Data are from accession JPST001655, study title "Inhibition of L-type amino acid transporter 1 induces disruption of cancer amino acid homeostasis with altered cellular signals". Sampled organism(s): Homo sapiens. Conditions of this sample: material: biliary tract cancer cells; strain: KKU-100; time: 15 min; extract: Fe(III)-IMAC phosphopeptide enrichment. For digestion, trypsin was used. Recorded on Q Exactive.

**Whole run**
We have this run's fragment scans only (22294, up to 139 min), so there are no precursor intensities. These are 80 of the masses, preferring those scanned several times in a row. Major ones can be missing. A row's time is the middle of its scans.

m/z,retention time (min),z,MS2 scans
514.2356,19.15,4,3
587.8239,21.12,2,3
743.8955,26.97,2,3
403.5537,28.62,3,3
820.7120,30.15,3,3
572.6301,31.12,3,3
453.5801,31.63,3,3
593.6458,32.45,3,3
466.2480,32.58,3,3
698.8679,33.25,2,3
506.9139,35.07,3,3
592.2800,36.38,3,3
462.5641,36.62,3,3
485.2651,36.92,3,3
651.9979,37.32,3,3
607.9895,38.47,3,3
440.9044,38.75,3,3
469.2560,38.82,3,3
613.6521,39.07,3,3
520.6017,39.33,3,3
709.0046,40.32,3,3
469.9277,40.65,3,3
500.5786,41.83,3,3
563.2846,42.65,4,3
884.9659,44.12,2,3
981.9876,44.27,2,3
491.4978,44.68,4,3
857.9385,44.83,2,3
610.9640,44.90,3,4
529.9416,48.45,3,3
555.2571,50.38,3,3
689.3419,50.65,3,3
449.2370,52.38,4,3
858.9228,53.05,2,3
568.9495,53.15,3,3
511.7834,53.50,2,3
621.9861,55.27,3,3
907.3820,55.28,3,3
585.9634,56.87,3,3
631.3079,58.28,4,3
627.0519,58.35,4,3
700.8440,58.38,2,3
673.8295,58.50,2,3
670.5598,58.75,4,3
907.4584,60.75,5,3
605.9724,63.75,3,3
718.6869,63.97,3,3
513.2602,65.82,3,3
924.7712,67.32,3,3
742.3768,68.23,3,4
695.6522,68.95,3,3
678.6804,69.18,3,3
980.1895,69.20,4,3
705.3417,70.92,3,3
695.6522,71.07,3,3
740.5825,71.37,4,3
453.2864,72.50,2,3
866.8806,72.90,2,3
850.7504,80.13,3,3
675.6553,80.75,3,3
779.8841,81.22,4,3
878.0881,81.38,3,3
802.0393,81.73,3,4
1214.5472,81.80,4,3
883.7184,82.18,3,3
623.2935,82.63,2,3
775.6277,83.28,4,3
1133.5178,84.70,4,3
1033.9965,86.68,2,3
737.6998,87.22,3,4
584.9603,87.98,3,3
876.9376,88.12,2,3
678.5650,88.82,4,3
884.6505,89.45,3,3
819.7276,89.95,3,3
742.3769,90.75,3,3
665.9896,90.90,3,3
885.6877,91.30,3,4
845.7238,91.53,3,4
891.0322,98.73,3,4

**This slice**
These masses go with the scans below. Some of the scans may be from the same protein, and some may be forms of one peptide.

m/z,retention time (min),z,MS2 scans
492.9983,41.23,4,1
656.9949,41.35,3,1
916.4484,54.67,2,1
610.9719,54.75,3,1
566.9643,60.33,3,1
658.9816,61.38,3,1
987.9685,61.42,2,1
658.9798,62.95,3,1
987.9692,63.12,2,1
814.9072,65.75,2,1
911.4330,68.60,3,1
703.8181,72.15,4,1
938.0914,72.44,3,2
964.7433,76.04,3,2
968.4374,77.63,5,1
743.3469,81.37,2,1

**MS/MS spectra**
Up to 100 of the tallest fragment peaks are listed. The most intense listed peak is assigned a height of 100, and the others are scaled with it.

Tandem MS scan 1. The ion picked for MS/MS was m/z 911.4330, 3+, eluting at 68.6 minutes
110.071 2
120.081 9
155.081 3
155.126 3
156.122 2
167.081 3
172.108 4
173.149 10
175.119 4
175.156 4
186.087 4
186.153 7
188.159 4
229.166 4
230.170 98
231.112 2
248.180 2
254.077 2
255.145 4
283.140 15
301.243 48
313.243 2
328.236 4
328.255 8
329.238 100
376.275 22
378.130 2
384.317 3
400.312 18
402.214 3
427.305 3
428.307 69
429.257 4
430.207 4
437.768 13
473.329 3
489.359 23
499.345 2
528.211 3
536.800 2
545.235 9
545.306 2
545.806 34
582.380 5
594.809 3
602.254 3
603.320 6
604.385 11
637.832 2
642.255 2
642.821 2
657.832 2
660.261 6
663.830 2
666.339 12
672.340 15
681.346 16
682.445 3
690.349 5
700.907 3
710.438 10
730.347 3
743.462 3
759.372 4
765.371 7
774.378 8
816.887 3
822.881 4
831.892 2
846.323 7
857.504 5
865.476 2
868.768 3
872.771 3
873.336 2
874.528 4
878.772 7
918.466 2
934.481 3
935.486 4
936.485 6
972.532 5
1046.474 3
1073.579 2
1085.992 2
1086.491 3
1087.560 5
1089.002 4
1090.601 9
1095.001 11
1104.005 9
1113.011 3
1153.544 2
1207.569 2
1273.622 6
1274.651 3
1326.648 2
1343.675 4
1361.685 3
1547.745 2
Top candidate: (+229.16)-VVPGQFDDADSS(+79.97)DSENRDLK(+229.16)
Conf.: highly likely, 90%
Alternatives: (+229.16)-VVPGQFDDADS(+79.97)SDSENRDLK(+229.16) (less likely, 10%)
Source protein: Serine/threonine-protein kinase RIO1 (RIOK1, Q9BRS2)
Ion assignments for the first candidate: 120.081 (imm. F) | 155.081 (internal PG) | 186.087 (internal GQ) | 230.170 (whole tag) | 283.140 (internal PGQ) | 301.243 (a1) | 329.238 (b1) | 376.275 (y1) | 378.130 (internal FDD) | 400.312 (a2) | 428.307 (b2) | 429.257 (y5-NH3²⁺) | 430.207 (internal PGQF) | 437.768 (y5²⁺) | 489.359 (y2) | 536.800 (y7-H2O²⁺) | 545.235 (internal PGQFD) | 545.806 (y7²⁺) | 582.380 (b4) | 594.809 (y8-NH3²⁺) | 603.320 (y8²⁺) | 604.385 (y3) | 637.832 (y9-H3PO4²⁺) | 660.261 (internal PGQFDD) | 681.346 (y10-H3PO4²⁺) | 682.445 (a5) | 710.438 (b5) | 743.462 (y4-NH3) | 774.378 (y12-H3PO4²⁺) | 831.892 (y13-H3PO4²⁺) | 857.504 (b6) | 874.528 (y5) | 878.772 (prec-H3PO4³⁺) | 972.532 (b7) | 1073.579 (y7-NH3) | 1087.560 (b8) | 1090.601 (y7) | 1104.005 (y18-H3PO4²⁺) | 1153.544 (y19-H3PO4²⁺) | 1273.622 (b10) | 1274.651 (y9-H3PO4) | 1361.685 (y10-H3PO4) | 1547.745 (y12-H3PO4)

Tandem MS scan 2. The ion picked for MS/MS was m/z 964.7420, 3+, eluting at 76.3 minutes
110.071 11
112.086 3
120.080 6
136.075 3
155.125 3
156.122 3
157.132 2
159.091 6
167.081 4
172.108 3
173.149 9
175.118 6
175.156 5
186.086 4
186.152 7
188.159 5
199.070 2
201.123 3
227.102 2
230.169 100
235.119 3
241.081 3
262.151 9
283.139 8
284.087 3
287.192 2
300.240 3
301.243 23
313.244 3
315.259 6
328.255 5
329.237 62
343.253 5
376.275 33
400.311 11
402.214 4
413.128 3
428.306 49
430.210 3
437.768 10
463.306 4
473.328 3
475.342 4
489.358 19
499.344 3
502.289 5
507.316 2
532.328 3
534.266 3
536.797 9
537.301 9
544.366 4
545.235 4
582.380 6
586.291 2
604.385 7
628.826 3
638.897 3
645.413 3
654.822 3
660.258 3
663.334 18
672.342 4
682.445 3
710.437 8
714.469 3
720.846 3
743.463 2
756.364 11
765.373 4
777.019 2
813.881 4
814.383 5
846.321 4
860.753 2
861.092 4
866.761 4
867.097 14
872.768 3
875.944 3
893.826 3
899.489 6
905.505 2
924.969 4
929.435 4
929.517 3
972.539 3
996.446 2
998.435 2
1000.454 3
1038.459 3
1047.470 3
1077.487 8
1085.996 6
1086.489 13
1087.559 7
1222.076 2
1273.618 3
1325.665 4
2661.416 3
Relative to scan 1, this peptide measures about 159.93 Da heavier. The peaks in common include scan 1's b5, b7, b8, b10, y1, y2, y3 and y5²⁺.
Top candidate: (+229.16)-VVPGQFDDADS(+79.97)S(+79.97)DS(+79.97)ENRDLK(+229.16)
Conf.: highly likely, 95%
Alternatives: none
Source protein: Serine/threonine-protein kinase RIO1 (RIOK1, Q9BRS2)
Ion assignments: 112.086 (imm. R-NH3) | 120.080 (imm. F) | 230.169 (whole tag) | 283.139 (internal PGQ) | 301.243 (a1) | 329.237 (b1) | 376.275 (y1) | 400.311 (a2) | 428.306 (b2) | 430.210 (internal PGQF) | 437.768 (y5²⁺) | 489.358 (y2) | 502.289 (y6²⁺) | 536.797 (y7-H3PO4²⁺) | 537.301 (y7-H3PO4²⁺ iso1) | 545.235 (internal PGQFD) | 582.380 (b4) | 604.385 (y3) | 660.258 (internal PGQFDD) | 682.445 (a5) | 710.437 (b5) | 743.463 (y4-NH3) | 972.539 (b7) | 1087.559 (b8) | 1273.618 (b10)

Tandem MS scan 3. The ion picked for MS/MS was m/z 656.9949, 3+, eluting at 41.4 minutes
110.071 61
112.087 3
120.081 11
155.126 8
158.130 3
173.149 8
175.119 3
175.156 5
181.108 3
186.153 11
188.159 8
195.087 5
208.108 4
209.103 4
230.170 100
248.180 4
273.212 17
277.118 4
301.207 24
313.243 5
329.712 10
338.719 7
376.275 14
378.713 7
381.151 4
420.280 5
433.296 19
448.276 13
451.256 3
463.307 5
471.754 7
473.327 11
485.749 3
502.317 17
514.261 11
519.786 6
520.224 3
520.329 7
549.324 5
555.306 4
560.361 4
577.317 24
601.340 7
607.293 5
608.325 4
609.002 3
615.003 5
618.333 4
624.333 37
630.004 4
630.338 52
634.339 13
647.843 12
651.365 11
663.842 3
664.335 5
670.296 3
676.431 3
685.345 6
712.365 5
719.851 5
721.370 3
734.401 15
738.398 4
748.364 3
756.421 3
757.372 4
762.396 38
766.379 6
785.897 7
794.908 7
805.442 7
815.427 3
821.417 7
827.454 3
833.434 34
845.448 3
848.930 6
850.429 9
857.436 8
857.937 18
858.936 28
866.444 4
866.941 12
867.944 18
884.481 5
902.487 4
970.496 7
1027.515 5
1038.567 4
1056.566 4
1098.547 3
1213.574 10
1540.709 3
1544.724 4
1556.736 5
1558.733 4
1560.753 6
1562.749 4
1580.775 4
Top candidate: (+229.16)-AFEGQAHGADRS(+79.97)GK(+229.16)
Conf.: almost certain, 99%
Alternatives: none
Source protein: Solute carrier family 2, facilitated glucose transporter member 3 (SLC2A3, P11169) (or a close relative)
Ion assignments: 110.071 (imm. H) | 112.087 (imm. R-NH3) | 120.081 (imm. F) | 181.108 (internal AH-CO) | 195.087 (internal HG) | 209.103 (internal AH) | 230.170 (whole tag) | 273.212 (a1) | 277.118 (internal FE) | 301.207 (b1) | 329.712 (y4-H3PO4²⁺) | 376.275 (y1) | 381.151 (internal HGAD) | 420.280 (a2) | 433.296 (y2) | 448.276 (b2) | 451.256 (y7-H3PO4²⁺) | 485.749 (b7²⁺) | 502.317 (y3-H3PO4) | 514.261 (b8²⁺) | 519.786 (y8-H3PO4²⁺) | 549.324 (a3) | 555.306 (y9-H3PO4²⁺) | 577.317 (b3) | 607.293 (b10²⁺) | 624.333 (prec-H3PO4³⁺) | 634.339 (b4) | 647.843 (y11-H3PO4²⁺) | 685.345 (b11²⁺) | 712.365 (y12-H3PO4²⁺) | 719.851 (b12-H3PO4²⁺) | 734.401 (a5) | 748.364 (b13-H3PO4²⁺) | 762.396 (b5) | 785.897 (y13-H3PO4²⁺) | 805.442 (a6) | 815.427 (b6-H2O) | 833.434 (b6) | 970.496 (b7) | 1027.515 (b8) | 1038.567 (y8-H3PO4) | 1098.547 (b9) | 1213.574 (b10)

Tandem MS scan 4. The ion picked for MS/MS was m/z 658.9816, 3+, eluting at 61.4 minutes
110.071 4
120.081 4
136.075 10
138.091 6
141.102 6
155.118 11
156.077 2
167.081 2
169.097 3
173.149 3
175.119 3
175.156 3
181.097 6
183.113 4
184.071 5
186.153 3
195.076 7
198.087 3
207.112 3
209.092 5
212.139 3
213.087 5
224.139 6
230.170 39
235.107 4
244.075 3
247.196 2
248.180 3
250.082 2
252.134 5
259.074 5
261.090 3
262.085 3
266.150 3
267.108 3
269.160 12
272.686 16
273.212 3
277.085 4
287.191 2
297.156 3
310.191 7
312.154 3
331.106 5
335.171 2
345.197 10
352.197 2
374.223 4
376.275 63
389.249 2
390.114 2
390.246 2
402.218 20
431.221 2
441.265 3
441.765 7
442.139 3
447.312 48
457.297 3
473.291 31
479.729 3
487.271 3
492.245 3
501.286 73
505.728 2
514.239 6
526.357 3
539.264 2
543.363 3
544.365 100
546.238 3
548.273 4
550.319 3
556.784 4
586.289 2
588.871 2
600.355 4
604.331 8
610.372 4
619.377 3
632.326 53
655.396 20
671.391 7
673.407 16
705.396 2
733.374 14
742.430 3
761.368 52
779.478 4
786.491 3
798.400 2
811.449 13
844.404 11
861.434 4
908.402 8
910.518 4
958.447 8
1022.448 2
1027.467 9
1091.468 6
Top candidate: (+229.16)-DGVMEM(+15.99)NS(+79.97)IEPAK(+229.16)
Conf.: almost certain, 99%
Alternatives: none
Source protein: Solute carrier family 2, facilitated glucose transporter member 3 (SLC2A3, P11169)
Ion assignments: 141.102 (internal PA-CO) | 169.097 (internal PA) | 230.170 (whole tag) | 259.074 (internal EM(+15.99)-H2O) | 261.090 (internal ME) | 262.085 (internal M(+15.99)N) | 272.686 (y3²⁺) | 277.085 (internal EM(+15.99)) | 345.197 (b1) | 374.223 (a2) | 376.275 (y1) | 402.218 (b2) | 447.312 (y2) | 473.291 (a3) | 501.286 (b3) | 526.357 (y3-H2O) | 544.365 (y3) | 604.331 (a4) | 632.326 (b4) | 655.396 (y4-H2O) | 673.407 (y4) | 733.374 (a5) | 761.368 (b5) | 786.491 (y5) | 844.404 (b6-CH4SO) | 908.402 (b6) | 958.447 (b7-CH4SO) | 1022.448 (b7) | 1091.468 (b8-H3PO4)

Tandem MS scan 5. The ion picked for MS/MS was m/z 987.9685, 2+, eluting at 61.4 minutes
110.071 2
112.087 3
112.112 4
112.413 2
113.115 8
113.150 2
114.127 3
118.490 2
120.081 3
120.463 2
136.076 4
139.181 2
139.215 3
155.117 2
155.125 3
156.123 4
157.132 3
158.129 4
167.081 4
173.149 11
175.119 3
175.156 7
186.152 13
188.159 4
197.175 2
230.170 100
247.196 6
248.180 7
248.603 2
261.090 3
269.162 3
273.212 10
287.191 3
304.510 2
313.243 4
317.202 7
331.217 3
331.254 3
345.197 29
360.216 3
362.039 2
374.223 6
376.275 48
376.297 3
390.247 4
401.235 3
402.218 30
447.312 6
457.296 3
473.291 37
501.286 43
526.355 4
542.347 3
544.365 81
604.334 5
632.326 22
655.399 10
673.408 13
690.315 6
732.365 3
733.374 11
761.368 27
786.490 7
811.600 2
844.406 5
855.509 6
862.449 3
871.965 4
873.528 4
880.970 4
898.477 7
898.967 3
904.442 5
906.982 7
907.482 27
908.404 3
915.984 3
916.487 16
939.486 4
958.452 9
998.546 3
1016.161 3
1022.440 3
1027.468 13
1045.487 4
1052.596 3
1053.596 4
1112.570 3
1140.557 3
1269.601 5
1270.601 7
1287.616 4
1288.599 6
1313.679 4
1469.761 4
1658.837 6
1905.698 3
The same neutral mass as scan 4, at another charge and at about the same time. Shared peaks include scan 4's b5, b6, b7, y1, y2, y3, y4 and y5.
Top candidate: (+229.16)-DGVMEM(+15.99)NS(+79.97)IEPAK(+229.16)
Conf.: almost certain, 99%
Alternatives: none
Source protein: Solute carrier family 2, facilitated glucose transporter member 3 (SLC2A3, P11169)
Ion assignments: 230.170 (whole tag) | 261.090 (internal ME) | 317.202 (a1) | 345.197 (b1) | 374.223 (a2) | 376.275 (y1) | 402.218 (b2) | 447.312 (y2) | 473.291 (a3) | 501.286 (b3) | 526.355 (y3-H2O) | 544.365 (y3) | 604.334 (a4) | 632.326 (b4) | 655.399 (y4-H2O) | 673.408 (y4) | 733.374 (a5) | 761.368 (b5) | 786.490 (y5) | 844.406 (b6-CH4SO) | 855.509 (y6-H3PO4) | 908.404 (b6) | 958.452 (b7-CH4SO) | 1022.440 (b7)

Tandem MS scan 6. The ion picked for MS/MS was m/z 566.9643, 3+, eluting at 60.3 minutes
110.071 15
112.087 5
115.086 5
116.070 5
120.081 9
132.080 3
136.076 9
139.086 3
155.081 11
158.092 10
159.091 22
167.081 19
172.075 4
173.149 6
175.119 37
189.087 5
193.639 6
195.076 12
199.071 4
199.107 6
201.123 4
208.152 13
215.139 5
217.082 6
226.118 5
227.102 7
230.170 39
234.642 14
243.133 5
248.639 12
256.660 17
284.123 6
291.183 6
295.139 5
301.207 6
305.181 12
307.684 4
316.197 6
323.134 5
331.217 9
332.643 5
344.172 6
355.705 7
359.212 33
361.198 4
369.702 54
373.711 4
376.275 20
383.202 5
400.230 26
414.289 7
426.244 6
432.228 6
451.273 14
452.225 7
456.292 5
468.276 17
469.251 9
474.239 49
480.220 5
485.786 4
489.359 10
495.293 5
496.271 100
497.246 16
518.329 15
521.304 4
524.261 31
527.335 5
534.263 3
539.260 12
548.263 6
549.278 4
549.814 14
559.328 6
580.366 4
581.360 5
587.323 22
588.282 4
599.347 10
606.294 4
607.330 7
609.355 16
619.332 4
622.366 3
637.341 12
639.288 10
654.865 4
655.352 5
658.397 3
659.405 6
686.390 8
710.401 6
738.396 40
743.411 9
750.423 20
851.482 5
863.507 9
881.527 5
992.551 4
Top candidate: (+229.16)-EHIEIIAPS(+79.97)PQR
Conf.: almost certain, 99%
Alternatives: none
Source protein: Eukaryotic translation initiation factor 2-alpha kinase 3 (EIF2AK3, Q9NZJ5)
Ion assignments: 110.071 (imm. H) | 112.087 (imm. R-NH3) | 158.092 (y1-NH3) | 175.119 (y1) | 215.139 (internal IE-CO) | 226.118 (internal PQ) | 230.170 (whole tag) | 243.133 (internal IE) | 248.639 (b2²⁺) | 305.181 (b3²⁺) | 331.217 (a1) | 332.643 (y5²⁺) | 359.212 (b1) | 369.702 (b4²⁺) | 383.202 (y3-NH3) | 400.230 (y3) | 426.244 (b5²⁺) | 468.276 (a2) | 469.251 (y4-H3PO4) | 496.271 (b2) | 581.360 (a3) | 609.355 (b3) | 637.341 (y6-H3PO4) | 710.401 (a4) | 738.396 (b4) | 750.423 (y7-H3PO4) | 851.482 (b5) | 863.507 (y8-H3PO4) | 992.551 (y9-H3PO4)

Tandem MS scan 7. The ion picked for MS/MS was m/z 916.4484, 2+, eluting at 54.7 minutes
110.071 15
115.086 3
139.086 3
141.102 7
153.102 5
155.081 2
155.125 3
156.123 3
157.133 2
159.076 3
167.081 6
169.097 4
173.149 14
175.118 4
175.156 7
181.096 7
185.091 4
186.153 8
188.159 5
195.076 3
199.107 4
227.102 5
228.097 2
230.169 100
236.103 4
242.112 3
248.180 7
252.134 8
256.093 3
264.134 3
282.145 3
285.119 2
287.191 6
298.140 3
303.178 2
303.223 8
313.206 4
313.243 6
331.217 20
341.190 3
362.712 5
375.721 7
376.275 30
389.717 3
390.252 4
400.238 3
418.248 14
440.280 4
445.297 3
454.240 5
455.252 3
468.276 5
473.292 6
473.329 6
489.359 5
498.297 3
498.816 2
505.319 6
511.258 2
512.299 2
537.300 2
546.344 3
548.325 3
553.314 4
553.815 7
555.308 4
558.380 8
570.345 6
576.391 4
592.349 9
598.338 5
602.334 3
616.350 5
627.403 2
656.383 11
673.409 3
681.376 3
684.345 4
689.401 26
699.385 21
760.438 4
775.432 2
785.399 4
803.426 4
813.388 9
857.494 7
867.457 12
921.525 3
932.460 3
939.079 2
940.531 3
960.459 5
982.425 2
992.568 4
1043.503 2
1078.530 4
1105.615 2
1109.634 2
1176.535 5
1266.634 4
Top candidate: (+229.16)-THSEEFT(+79.97)N(+0.98)SLK(+229.16)
Conf.: highly likely, 90%
Alternatives: none
Source protein: SH2 domain-containing protein 4A (SH2D4A, Q9H788)
Ion assignments: 110.071 (imm. H) | 230.169 (whole tag) | 303.223 (a1) | 331.217 (b1) | 376.275 (y1) | 440.280 (a2) | 468.276 (b2) | 489.359 (y2) | 537.300 (b3-H2O) | 555.308 (b3) | 558.380 (y3-H2O) | 576.391 (y3) | 673.409 (y4-H2O) | 684.345 (b4) | 785.399 (a5) | 813.388 (b5) | 867.457 (prec-H3PO4²⁺) | 921.525 (y6-H3PO4) | 932.460 (a6) | 960.459 (b6) | 1043.503 (b7-H3PO4) | 1266.634 (y9-H3PO4)

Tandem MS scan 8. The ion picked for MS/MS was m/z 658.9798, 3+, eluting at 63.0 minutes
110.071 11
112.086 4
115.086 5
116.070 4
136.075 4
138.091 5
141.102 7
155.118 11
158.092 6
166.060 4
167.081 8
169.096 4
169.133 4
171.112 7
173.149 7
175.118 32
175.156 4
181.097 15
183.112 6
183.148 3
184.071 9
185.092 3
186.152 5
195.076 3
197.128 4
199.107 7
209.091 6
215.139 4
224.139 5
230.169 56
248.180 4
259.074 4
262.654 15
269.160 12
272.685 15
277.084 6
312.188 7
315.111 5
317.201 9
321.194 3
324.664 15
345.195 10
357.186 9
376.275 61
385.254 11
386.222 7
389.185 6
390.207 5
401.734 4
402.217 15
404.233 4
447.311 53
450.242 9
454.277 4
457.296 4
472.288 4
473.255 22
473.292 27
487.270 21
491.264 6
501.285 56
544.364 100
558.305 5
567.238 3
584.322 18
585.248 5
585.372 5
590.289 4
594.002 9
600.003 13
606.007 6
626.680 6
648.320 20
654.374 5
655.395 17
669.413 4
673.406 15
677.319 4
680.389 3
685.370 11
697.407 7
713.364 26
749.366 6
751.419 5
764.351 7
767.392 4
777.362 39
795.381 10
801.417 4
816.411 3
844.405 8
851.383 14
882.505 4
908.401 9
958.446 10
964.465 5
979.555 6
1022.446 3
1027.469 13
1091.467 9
Same neutral mass as scan 5, at another charge, but 2 min later. A modification may sit on another residue here, which would move the fragments between the two sites. Recurring here: scan 5's b2, b3, b6, b7, y1, y2, y3 and y4.
Top candidate: (+229.16)-DGVM(+15.99)EMNS(+79.97)IEPAK(+229.16)
Conf.: almost certain, 99%
Alternatives: none
Source protein: Solute carrier family 2, facilitated glucose transporter member 3 (SLC2A3, P11169)
Ion assignments: 141.102 (internal PA-CO) | 169.096 (internal PA) | 230.169 (whole tag) | 259.074 (internal M(+15.99)E-H2O) | 272.685 (y3²⁺) | 277.084 (internal M(+15.99)E) | 317.201 (a1) | 345.195 (b1) | 376.275 (y1) | 402.217 (b2) | 447.311 (y2) | 473.292 (a3) | 501.285 (b3) | 544.364 (y3) | 584.322 (b4-CH4SO) | 648.320 (b4) | 655.395 (y4-H2O) | 673.406 (y4) | 713.364 (b5-CH4SO) | 749.366 (a5) | 777.362 (b5) | 844.405 (b6-CH4SO) | 908.401 (b6) | 958.446 (b7-CH4SO) | 1022.446 (b7) | 1091.467 (b8-H3PO4)

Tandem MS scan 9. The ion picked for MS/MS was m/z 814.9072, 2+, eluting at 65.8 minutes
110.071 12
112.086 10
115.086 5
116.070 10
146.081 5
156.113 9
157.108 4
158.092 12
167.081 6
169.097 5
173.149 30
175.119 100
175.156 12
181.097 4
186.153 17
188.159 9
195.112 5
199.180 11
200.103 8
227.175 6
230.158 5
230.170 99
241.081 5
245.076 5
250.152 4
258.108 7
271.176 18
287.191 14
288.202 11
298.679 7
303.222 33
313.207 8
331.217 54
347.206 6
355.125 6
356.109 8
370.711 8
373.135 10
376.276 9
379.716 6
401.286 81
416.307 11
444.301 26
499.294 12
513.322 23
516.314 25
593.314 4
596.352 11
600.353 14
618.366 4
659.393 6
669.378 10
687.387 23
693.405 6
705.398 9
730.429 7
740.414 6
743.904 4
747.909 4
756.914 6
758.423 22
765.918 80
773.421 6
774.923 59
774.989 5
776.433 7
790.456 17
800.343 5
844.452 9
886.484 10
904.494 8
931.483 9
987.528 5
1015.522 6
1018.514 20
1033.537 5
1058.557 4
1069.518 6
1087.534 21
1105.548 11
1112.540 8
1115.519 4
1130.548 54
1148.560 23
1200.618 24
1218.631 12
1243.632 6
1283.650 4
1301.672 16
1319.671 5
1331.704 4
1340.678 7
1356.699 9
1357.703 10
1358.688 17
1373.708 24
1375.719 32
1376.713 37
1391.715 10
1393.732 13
Top candidate: (+229.16)-TLS(+79.97)SSAQEDIIR
Conf.: almost certain, 98%
Alternatives: none
Source protein: SH2 domain-containing protein 4A (SH2D4A, Q9H788)
Ion assignments: 112.086 (imm. R-NH3) | 157.108 (y1-H2O) | 158.092 (y1-NH3) | 175.119 (y1) | 199.180 (internal II-CO) | 200.103 (internal AQ) | 227.175 (internal II) | 230.170 (whole tag) | 245.076 (internal ED) | 258.108 (internal QE) | 271.176 (y2-NH3) | 288.202 (y2) | 303.222 (a1) | 331.217 (b1) | 355.125 (internal QED-H2O) | 373.135 (internal QED) | 401.286 (y3) | 416.307 (a2) | 444.301 (b2) | 513.322 (b3-H3PO4) | 516.314 (y4) | 600.353 (b4-H3PO4) | 687.387 (b5-H3PO4) | 758.423 (b6-H3PO4) | 765.918 (prec-H3PO4²⁺) | 773.421 (y6) | 844.452 (y7) | 886.484 (b7-H3PO4) | 931.483 (y8) | 1015.522 (b8-H3PO4) | 1018.514 (y9) | 1087.534 (y10-H3PO4) | 1130.548 (b9-H3PO4) | 1200.618 (y11-H3PO4) | 1243.632 (b10-H3PO4)

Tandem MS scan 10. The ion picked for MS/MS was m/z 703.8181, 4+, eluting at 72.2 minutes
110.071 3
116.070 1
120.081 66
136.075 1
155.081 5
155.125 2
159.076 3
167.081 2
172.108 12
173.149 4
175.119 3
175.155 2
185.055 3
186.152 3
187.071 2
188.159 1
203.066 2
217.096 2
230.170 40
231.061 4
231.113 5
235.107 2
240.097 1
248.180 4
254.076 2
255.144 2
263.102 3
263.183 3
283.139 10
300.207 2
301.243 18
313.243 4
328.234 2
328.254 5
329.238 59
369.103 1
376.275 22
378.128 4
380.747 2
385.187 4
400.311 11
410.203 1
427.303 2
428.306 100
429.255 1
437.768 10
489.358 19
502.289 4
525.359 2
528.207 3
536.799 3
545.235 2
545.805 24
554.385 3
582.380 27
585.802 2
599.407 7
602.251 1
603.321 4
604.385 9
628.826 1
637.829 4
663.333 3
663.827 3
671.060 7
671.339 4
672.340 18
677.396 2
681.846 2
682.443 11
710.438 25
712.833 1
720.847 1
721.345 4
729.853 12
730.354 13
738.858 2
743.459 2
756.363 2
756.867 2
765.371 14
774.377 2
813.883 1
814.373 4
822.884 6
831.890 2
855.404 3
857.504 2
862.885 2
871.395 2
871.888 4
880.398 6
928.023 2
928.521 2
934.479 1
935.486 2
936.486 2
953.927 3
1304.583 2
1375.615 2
Against scan 2, this peptide measures about 79.96 Da lighter. Recurring here: that scan's b2, b4, b5, y1, y2, y3, y5²⁺ and y6²⁺.
Top candidate: (+229.16)-VVPGQFDDADS(+79.97)S(+79.97)DSENRDLK(+229.16)
Conf.: highly likely, 90%
Alternatives: (+229.16)-VVPGQFDDADS(+79.97)SDS(+79.97)ENRDLK(+229.16) (less likely, 5%)
Source protein: Serine/threonine-protein kinase RIO1 (RIOK1, Q9BRS2)
Ion assignments for the first candidate: 120.081 (imm. F) | 155.081 (internal PG) | 159.076 (internal DA-CO) | 185.055 (internal DS-H2O) | 187.071 (internal DA) | 203.066 (internal DS) | 230.170 (whole tag) | 231.061 (internal DD) | 235.107 (internal FD-CO) | 263.102 (internal FD) | 283.139 (internal PGQ) | 301.243 (a1) | 329.238 (b1) | 376.275 (y1) | 378.128 (internal FDD) | 380.747 (y4²⁺) | 400.311 (a2) | 428.306 (b2) | 429.255 (y5-NH3²⁺) | 437.768 (y5²⁺) | 489.358 (y2) | 502.289 (y6²⁺) | 525.359 (b3) | 536.799 (y7-H2O²⁺) | 545.235 (internal PGQFD) | 545.805 (y7²⁺) | 554.385 (a4) | 582.380 (b4) | 603.321 (y8²⁺) | 604.385 (y3) | 637.829 (y9-H3PO4²⁺) | 682.443 (a5) | 710.438 (b5) | 743.459 (y4-NH3) | 857.504 (b6)

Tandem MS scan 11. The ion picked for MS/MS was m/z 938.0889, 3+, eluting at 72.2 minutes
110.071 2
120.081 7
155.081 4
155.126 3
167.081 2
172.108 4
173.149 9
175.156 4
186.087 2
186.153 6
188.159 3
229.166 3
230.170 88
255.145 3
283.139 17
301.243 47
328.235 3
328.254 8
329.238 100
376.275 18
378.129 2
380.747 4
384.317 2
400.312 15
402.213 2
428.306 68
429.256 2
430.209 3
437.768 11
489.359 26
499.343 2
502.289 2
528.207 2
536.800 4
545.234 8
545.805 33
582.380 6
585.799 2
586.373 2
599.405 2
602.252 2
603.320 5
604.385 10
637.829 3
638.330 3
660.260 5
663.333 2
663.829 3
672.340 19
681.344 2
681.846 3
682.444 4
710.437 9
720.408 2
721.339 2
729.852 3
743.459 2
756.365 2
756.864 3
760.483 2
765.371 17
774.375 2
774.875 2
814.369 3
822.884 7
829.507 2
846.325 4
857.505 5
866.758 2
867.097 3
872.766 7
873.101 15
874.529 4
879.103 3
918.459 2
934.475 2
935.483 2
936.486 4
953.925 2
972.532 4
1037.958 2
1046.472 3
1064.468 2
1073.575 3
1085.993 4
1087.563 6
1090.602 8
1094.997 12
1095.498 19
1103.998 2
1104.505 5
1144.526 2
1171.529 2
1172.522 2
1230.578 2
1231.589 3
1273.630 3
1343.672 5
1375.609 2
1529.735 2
Same neutral mass as scan 10, at another charge and at about the same time. Recurring here: that scan's y1, y2, y3, y4²⁺, y5²⁺, y6²⁺, y7²⁺ and y8²⁺.
Top candidate: (+229.16)-VVPGQFDDADS(+79.97)S(+79.97)DSENRDLK(+229.16)
Conf.: almost certain, 99%
Alternatives: none
Source protein: Serine/threonine-protein kinase RIO1 (RIOK1, Q9BRS2)
Ion assignments: 120.081 (imm. F) | 155.081 (internal PG) | 186.087 (internal GQ) | 230.170 (whole tag) | 283.139 (internal PGQ) | 301.243 (a1) | 329.238 (b1) | 376.275 (y1) | 378.129 (internal FDD) | 380.747 (y4²⁺) | 400.312 (a2) | 428.306 (b2) | 429.256 (y5-NH3²⁺) | 430.209 (internal PGQF) | 437.768 (y5²⁺) | 489.359 (y2) | 502.289 (y6²⁺) | 536.800 (y7-H2O²⁺) | 545.234 (internal PGQFD) | 545.805 (y7²⁺) | 582.380 (b4) | 586.373 (y3-H2O) | 603.320 (y8²⁺) | 604.385 (y3) | 637.829 (y9-H3PO4²⁺) | 638.330 (y9-H3PO4²⁺ iso1) | 660.260 (internal PGQFDD) | 682.444 (a5) | 710.437 (b5) | 743.459 (y4-NH3) | 760.483 (y4) | 829.507 (a6) | 857.505 (b6) | 874.529 (y5) | 972.532 (b7) | 1073.575 (y7-NH3) | 1087.563 (b8) | 1090.602 (y7) | 1273.630 (b10)

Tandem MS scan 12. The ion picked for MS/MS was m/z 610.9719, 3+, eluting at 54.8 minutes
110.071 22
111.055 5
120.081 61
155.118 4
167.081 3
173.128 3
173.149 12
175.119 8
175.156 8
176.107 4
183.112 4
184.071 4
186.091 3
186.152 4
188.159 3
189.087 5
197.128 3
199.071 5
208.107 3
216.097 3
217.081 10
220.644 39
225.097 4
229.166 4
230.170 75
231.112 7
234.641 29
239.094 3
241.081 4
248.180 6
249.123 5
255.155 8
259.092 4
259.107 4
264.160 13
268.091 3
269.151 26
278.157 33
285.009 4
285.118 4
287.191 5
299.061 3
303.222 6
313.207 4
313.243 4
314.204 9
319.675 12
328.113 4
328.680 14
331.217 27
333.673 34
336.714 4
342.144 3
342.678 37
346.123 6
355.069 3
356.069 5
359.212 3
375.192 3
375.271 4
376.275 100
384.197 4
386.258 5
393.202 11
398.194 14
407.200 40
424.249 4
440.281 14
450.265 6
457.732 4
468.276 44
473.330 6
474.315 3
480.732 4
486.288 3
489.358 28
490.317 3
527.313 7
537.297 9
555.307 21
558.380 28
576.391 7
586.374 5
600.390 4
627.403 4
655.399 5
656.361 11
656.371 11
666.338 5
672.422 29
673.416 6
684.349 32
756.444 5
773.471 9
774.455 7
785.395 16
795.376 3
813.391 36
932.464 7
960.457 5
Relative to scan 7, the neutral mass is about 0.99 Da lighter. Shared peaks include scan 7's b1, b2, b3, b4, b5, b6, y1 and y2.
Top candidate: (+229.16)-THSEEFTNS(+79.97)LK(+229.16)
Conf.: highly likely, 95%
Alternatives: none
Source protein: SH2 domain-containing protein 4A (SH2D4A, Q9H788)
Ion assignments: 110.071 (imm. H) | 120.081 (imm. F) | 189.087 (internal SE-CO) | 199.071 (internal SE-H2O) | 216.097 (internal TN) | 217.081 (internal SE) | 225.097 (internal HS) | 230.170 (whole tag) | 231.112 (internal FT-H2O) | 234.641 (b2²⁺) | 241.081 (internal EE-H2O) | 249.123 (internal FT) | 259.092 (internal EE) | 269.151 (b3-H2O²⁺) | 278.157 (b3²⁺) | 303.222 (a1) | 319.675 (y3-H2O²⁺) | 328.113 (internal SEE-H2O) | 328.680 (y3²⁺) | 331.217 (b1) | 333.673 (b4-H2O²⁺) | 336.714 (y4-H3PO4²⁺) | 342.678 (b4²⁺) | 346.123 (internal SEE) | 376.275 (y1) | 398.194 (b5-H2O²⁺) | 407.200 (b5²⁺) | 440.281 (a2) | 450.265 (b2-H2O) | 468.276 (b2) | 480.732 (b6²⁺) | 489.358 (y2) | 527.313 (a3) | 537.297 (b3-H2O) | 555.307 (b3) | 558.380 (y3-H3PO4) | 656.361 (y3) | 666.338 (b4-H2O) | 672.422 (y4-H3PO4) | 684.349 (b4) | 773.471 (y5-H3PO4) | 785.395 (a5) | 795.376 (b5-H2O) | 813.391 (b5) | 932.464 (a6) | 960.457 (b6)

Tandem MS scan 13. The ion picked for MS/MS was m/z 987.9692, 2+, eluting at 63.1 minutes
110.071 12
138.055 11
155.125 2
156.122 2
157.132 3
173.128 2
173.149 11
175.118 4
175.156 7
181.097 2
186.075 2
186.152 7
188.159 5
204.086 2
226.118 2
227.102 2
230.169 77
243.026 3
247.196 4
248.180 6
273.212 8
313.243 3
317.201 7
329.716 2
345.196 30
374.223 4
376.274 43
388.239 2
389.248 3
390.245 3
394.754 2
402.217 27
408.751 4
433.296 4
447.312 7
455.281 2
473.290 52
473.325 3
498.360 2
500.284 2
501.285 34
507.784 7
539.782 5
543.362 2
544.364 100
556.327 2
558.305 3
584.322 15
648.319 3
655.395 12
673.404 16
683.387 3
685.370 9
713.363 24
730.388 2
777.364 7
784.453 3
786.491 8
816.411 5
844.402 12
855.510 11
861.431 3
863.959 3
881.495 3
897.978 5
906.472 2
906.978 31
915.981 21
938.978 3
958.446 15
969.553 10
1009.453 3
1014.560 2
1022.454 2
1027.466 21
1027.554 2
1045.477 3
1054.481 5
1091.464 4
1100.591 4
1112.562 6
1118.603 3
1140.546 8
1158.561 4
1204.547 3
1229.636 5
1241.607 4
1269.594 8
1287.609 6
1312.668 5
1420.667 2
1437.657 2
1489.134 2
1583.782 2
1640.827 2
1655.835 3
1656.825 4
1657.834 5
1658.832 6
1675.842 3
Same neutral mass as scan 4, in a different charge state, but 2 min later. A modification may sit on another residue here, which would move the fragments between the two sites. The peaks in common include that scan's b2, b3, b7, y1, y2, y3, y4 and y5.
Top candidate: (+229.16)-DGVM(+15.99)EMNS(+79.97)IEPAK(+229.16)
Conf.: almost certain, 99%
Alternatives: none
Source protein: Solute carrier family 2, facilitated glucose transporter member 3 (SLC2A3, P11169)
Ion assignments: 227.102 (internal EP) | 230.169 (whole tag) | 317.201 (a1) | 345.196 (b1) | 374.223 (a2) | 376.274 (y1) | 402.217 (b2) | 447.312 (y2) | 473.290 (a3) | 501.285 (b3) | 544.364 (y3) | 584.322 (b4-CH4SO) | 648.319 (b4) | 655.395 (y4-H2O) | 673.404 (y4) | 713.363 (b5-CH4SO) | 777.364 (b5) | 786.491 (y5) | 844.402 (b6-CH4SO) | 855.510 (y6-H3PO4) | 938.978 (prec-H3PO4²⁺) | 958.446 (b7-CH4SO) | 969.553 (y7-H3PO4) | 1022.454 (b7) | 1091.464 (b8-H3PO4) | 1100.591 (y8-H3PO4) | 1204.547 (b9-H3PO4) | 1229.636 (y9-H3PO4)

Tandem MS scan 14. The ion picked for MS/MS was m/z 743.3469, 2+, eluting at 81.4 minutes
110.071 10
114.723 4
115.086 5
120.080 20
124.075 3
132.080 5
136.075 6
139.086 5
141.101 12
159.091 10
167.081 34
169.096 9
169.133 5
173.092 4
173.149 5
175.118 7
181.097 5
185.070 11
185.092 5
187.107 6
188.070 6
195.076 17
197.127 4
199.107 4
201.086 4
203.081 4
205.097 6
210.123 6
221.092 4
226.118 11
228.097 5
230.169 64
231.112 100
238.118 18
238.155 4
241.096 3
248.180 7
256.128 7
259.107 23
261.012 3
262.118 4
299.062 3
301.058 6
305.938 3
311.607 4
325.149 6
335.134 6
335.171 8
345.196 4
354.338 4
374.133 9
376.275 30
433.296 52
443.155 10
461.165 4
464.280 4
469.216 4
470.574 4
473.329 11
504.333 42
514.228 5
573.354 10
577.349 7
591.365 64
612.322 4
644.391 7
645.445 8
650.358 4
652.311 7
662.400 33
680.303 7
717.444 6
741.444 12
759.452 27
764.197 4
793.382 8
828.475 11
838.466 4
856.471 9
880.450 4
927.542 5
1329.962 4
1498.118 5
Top candidate: no peptide assigned

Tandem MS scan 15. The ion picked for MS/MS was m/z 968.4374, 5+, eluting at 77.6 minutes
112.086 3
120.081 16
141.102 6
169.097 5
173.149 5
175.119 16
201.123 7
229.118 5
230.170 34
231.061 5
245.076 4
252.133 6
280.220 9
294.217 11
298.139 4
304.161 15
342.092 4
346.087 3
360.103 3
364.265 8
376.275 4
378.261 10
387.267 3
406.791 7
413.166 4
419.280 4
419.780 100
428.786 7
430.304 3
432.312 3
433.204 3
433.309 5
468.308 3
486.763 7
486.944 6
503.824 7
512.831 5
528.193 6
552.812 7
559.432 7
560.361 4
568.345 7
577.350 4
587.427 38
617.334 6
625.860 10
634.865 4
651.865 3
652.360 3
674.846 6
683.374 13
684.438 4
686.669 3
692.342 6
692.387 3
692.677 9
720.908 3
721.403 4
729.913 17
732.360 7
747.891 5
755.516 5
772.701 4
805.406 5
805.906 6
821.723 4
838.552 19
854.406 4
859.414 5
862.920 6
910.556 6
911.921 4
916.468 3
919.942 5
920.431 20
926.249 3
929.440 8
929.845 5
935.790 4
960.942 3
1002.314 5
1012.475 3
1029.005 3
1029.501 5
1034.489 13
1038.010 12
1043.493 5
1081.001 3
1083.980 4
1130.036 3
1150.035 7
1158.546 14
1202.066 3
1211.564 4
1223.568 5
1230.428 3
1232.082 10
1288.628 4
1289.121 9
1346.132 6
Top candidate: not identified

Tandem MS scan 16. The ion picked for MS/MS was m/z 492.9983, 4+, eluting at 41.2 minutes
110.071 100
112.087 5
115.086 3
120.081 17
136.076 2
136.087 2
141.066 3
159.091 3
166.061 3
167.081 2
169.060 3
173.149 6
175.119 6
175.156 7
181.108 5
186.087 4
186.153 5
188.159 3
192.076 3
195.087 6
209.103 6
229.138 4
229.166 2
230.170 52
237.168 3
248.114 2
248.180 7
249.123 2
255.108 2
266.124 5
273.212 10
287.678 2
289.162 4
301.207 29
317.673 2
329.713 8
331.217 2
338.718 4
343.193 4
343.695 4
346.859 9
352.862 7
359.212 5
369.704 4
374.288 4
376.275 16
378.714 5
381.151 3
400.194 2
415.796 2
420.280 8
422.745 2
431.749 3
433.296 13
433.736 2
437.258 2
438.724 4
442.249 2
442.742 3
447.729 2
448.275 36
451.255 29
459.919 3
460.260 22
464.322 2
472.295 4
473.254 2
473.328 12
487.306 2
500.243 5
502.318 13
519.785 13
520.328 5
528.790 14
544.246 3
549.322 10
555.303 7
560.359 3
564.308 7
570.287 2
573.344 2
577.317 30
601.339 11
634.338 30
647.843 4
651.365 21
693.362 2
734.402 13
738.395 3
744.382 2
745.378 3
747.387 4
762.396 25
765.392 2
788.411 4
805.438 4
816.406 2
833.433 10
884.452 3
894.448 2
The same neutral mass as scan 3, in a different charge state and at about the same time. Recurring here: scan 3's b1, b2, b3, b4, b5, b6, y1 and y2.
Top candidate: (+229.16)-AFEGQAHGADRS(+79.97)GK(+229.16)
Conf.: almost certain, 99%
Alternatives: none
Source protein: Solute carrier family 2, facilitated glucose transporter member 3 (SLC2A3, P11169) (or a close relative)
Ion assignments: 110.071 (imm. H) | 112.087 (imm. R-NH3) | 120.081 (imm. F) | 181.108 (internal AH-CO) | 186.087 (internal GQ) | 195.087 (internal HG) | 209.103 (internal AH) | 230.170 (whole tag) | 266.124 (internal AHG) | 273.212 (a1) | 301.207 (b1) | 329.713 (y4-H3PO4²⁺) | 376.275 (y1) | 381.151 (internal HGAD) | 400.194 (internal GADR) | 420.280 (a2) | 422.745 (y6-H3PO4²⁺) | 433.296 (y2) | 448.275 (b2) | 451.255 (y7-H3PO4²⁺) | 500.243 (y7²⁺) | 502.318 (y3-H3PO4) | 519.785 (y8-H3PO4²⁺) | 549.322 (a3) | 555.303 (y9-H3PO4²⁺) | 577.317 (b3) | 634.338 (b4) | 647.843 (y11-H3PO4²⁺) | 734.402 (a5) | 744.382 (b5-H2O) | 762.396 (b5) | 805.438 (a6) | 816.406 (b6-NH3) | 833.433 (b6)

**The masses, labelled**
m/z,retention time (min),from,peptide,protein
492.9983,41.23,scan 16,(+229.16)-AFEGQAHGADRS(+79.97)GK(+229.16),SLC2A3 (or a close relative)
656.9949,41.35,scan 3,(+229.16)-AFEGQAHGADRS(+79.97)GK(+229.16),SLC2A3 (or a close relative)
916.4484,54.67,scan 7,(+229.16)-THSEEFT(+79.97)N(+0.98)SLK(+229.16),SH2D4A
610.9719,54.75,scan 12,(+229.16)-THSEEFTNS(+79.97)LK(+229.16),SH2D4A
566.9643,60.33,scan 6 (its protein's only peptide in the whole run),(+229.16)-EHIEIIAPS(+79.97)PQR,EIF2AK3 (rests on one peptide)
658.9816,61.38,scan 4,(+229.16)-DGVMEM(+15.99)NS(+79.97)IEPAK(+229.16),SLC2A3
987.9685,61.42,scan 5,(+229.16)-DGVMEM(+15.99)NS(+79.97)IEPAK(+229.16),SLC2A3
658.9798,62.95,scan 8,(+229.16)-DGVM(+15.99)EMNS(+79.97)IEPAK(+229.16),SLC2A3
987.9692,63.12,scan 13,(+229.16)-DGVM(+15.99)EMNS(+79.97)IEPAK(+229.16),SLC2A3
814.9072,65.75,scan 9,(+229.16)-TLS(+79.97)SSAQEDIIR,SH2D4A
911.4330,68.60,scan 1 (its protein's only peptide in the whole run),(+229.16)-VVPGQFDDADSS(+79.97)DSENRDLK(+229.16) (site uncertain),RIOK1 (rests on one peptide)
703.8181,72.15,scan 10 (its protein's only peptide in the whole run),(+229.16)-VVPGQFDDADS(+79.97)S(+79.97)DSENRDLK(+229.16) (site uncertain),RIOK1 (rests on one peptide)
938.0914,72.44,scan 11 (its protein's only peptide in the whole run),(+229.16)-VVPGQFDDADS(+79.97)S(+79.97)DSENRDLK(+229.16),RIOK1 (rests on one peptide)
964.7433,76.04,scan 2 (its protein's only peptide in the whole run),(+229.16)-VVPGQFDDADS(+79.97)S(+79.97)DS(+79.97)ENRDLK(+229.16),RIOK1 (rests on one peptide)
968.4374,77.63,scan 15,not assigned,-
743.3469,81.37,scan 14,not assigned,-

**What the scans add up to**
- Scans 3, 4, 5, 8, 13 and 16: 2 peptides of Solute carrier family 2, facilitated glucose transporter member 3 (SLC2A3, P11169). These scans cover residues 464-490 of its 496 residues. 1 of the peptides could also come from a close relative.
- Scans 7, 9 and 12: 2 peptides of SH2 domain-containing protein 4A (SH2D4A, Q9H788). These scans cover residues 116-126 and 313-324 of its 454 residues.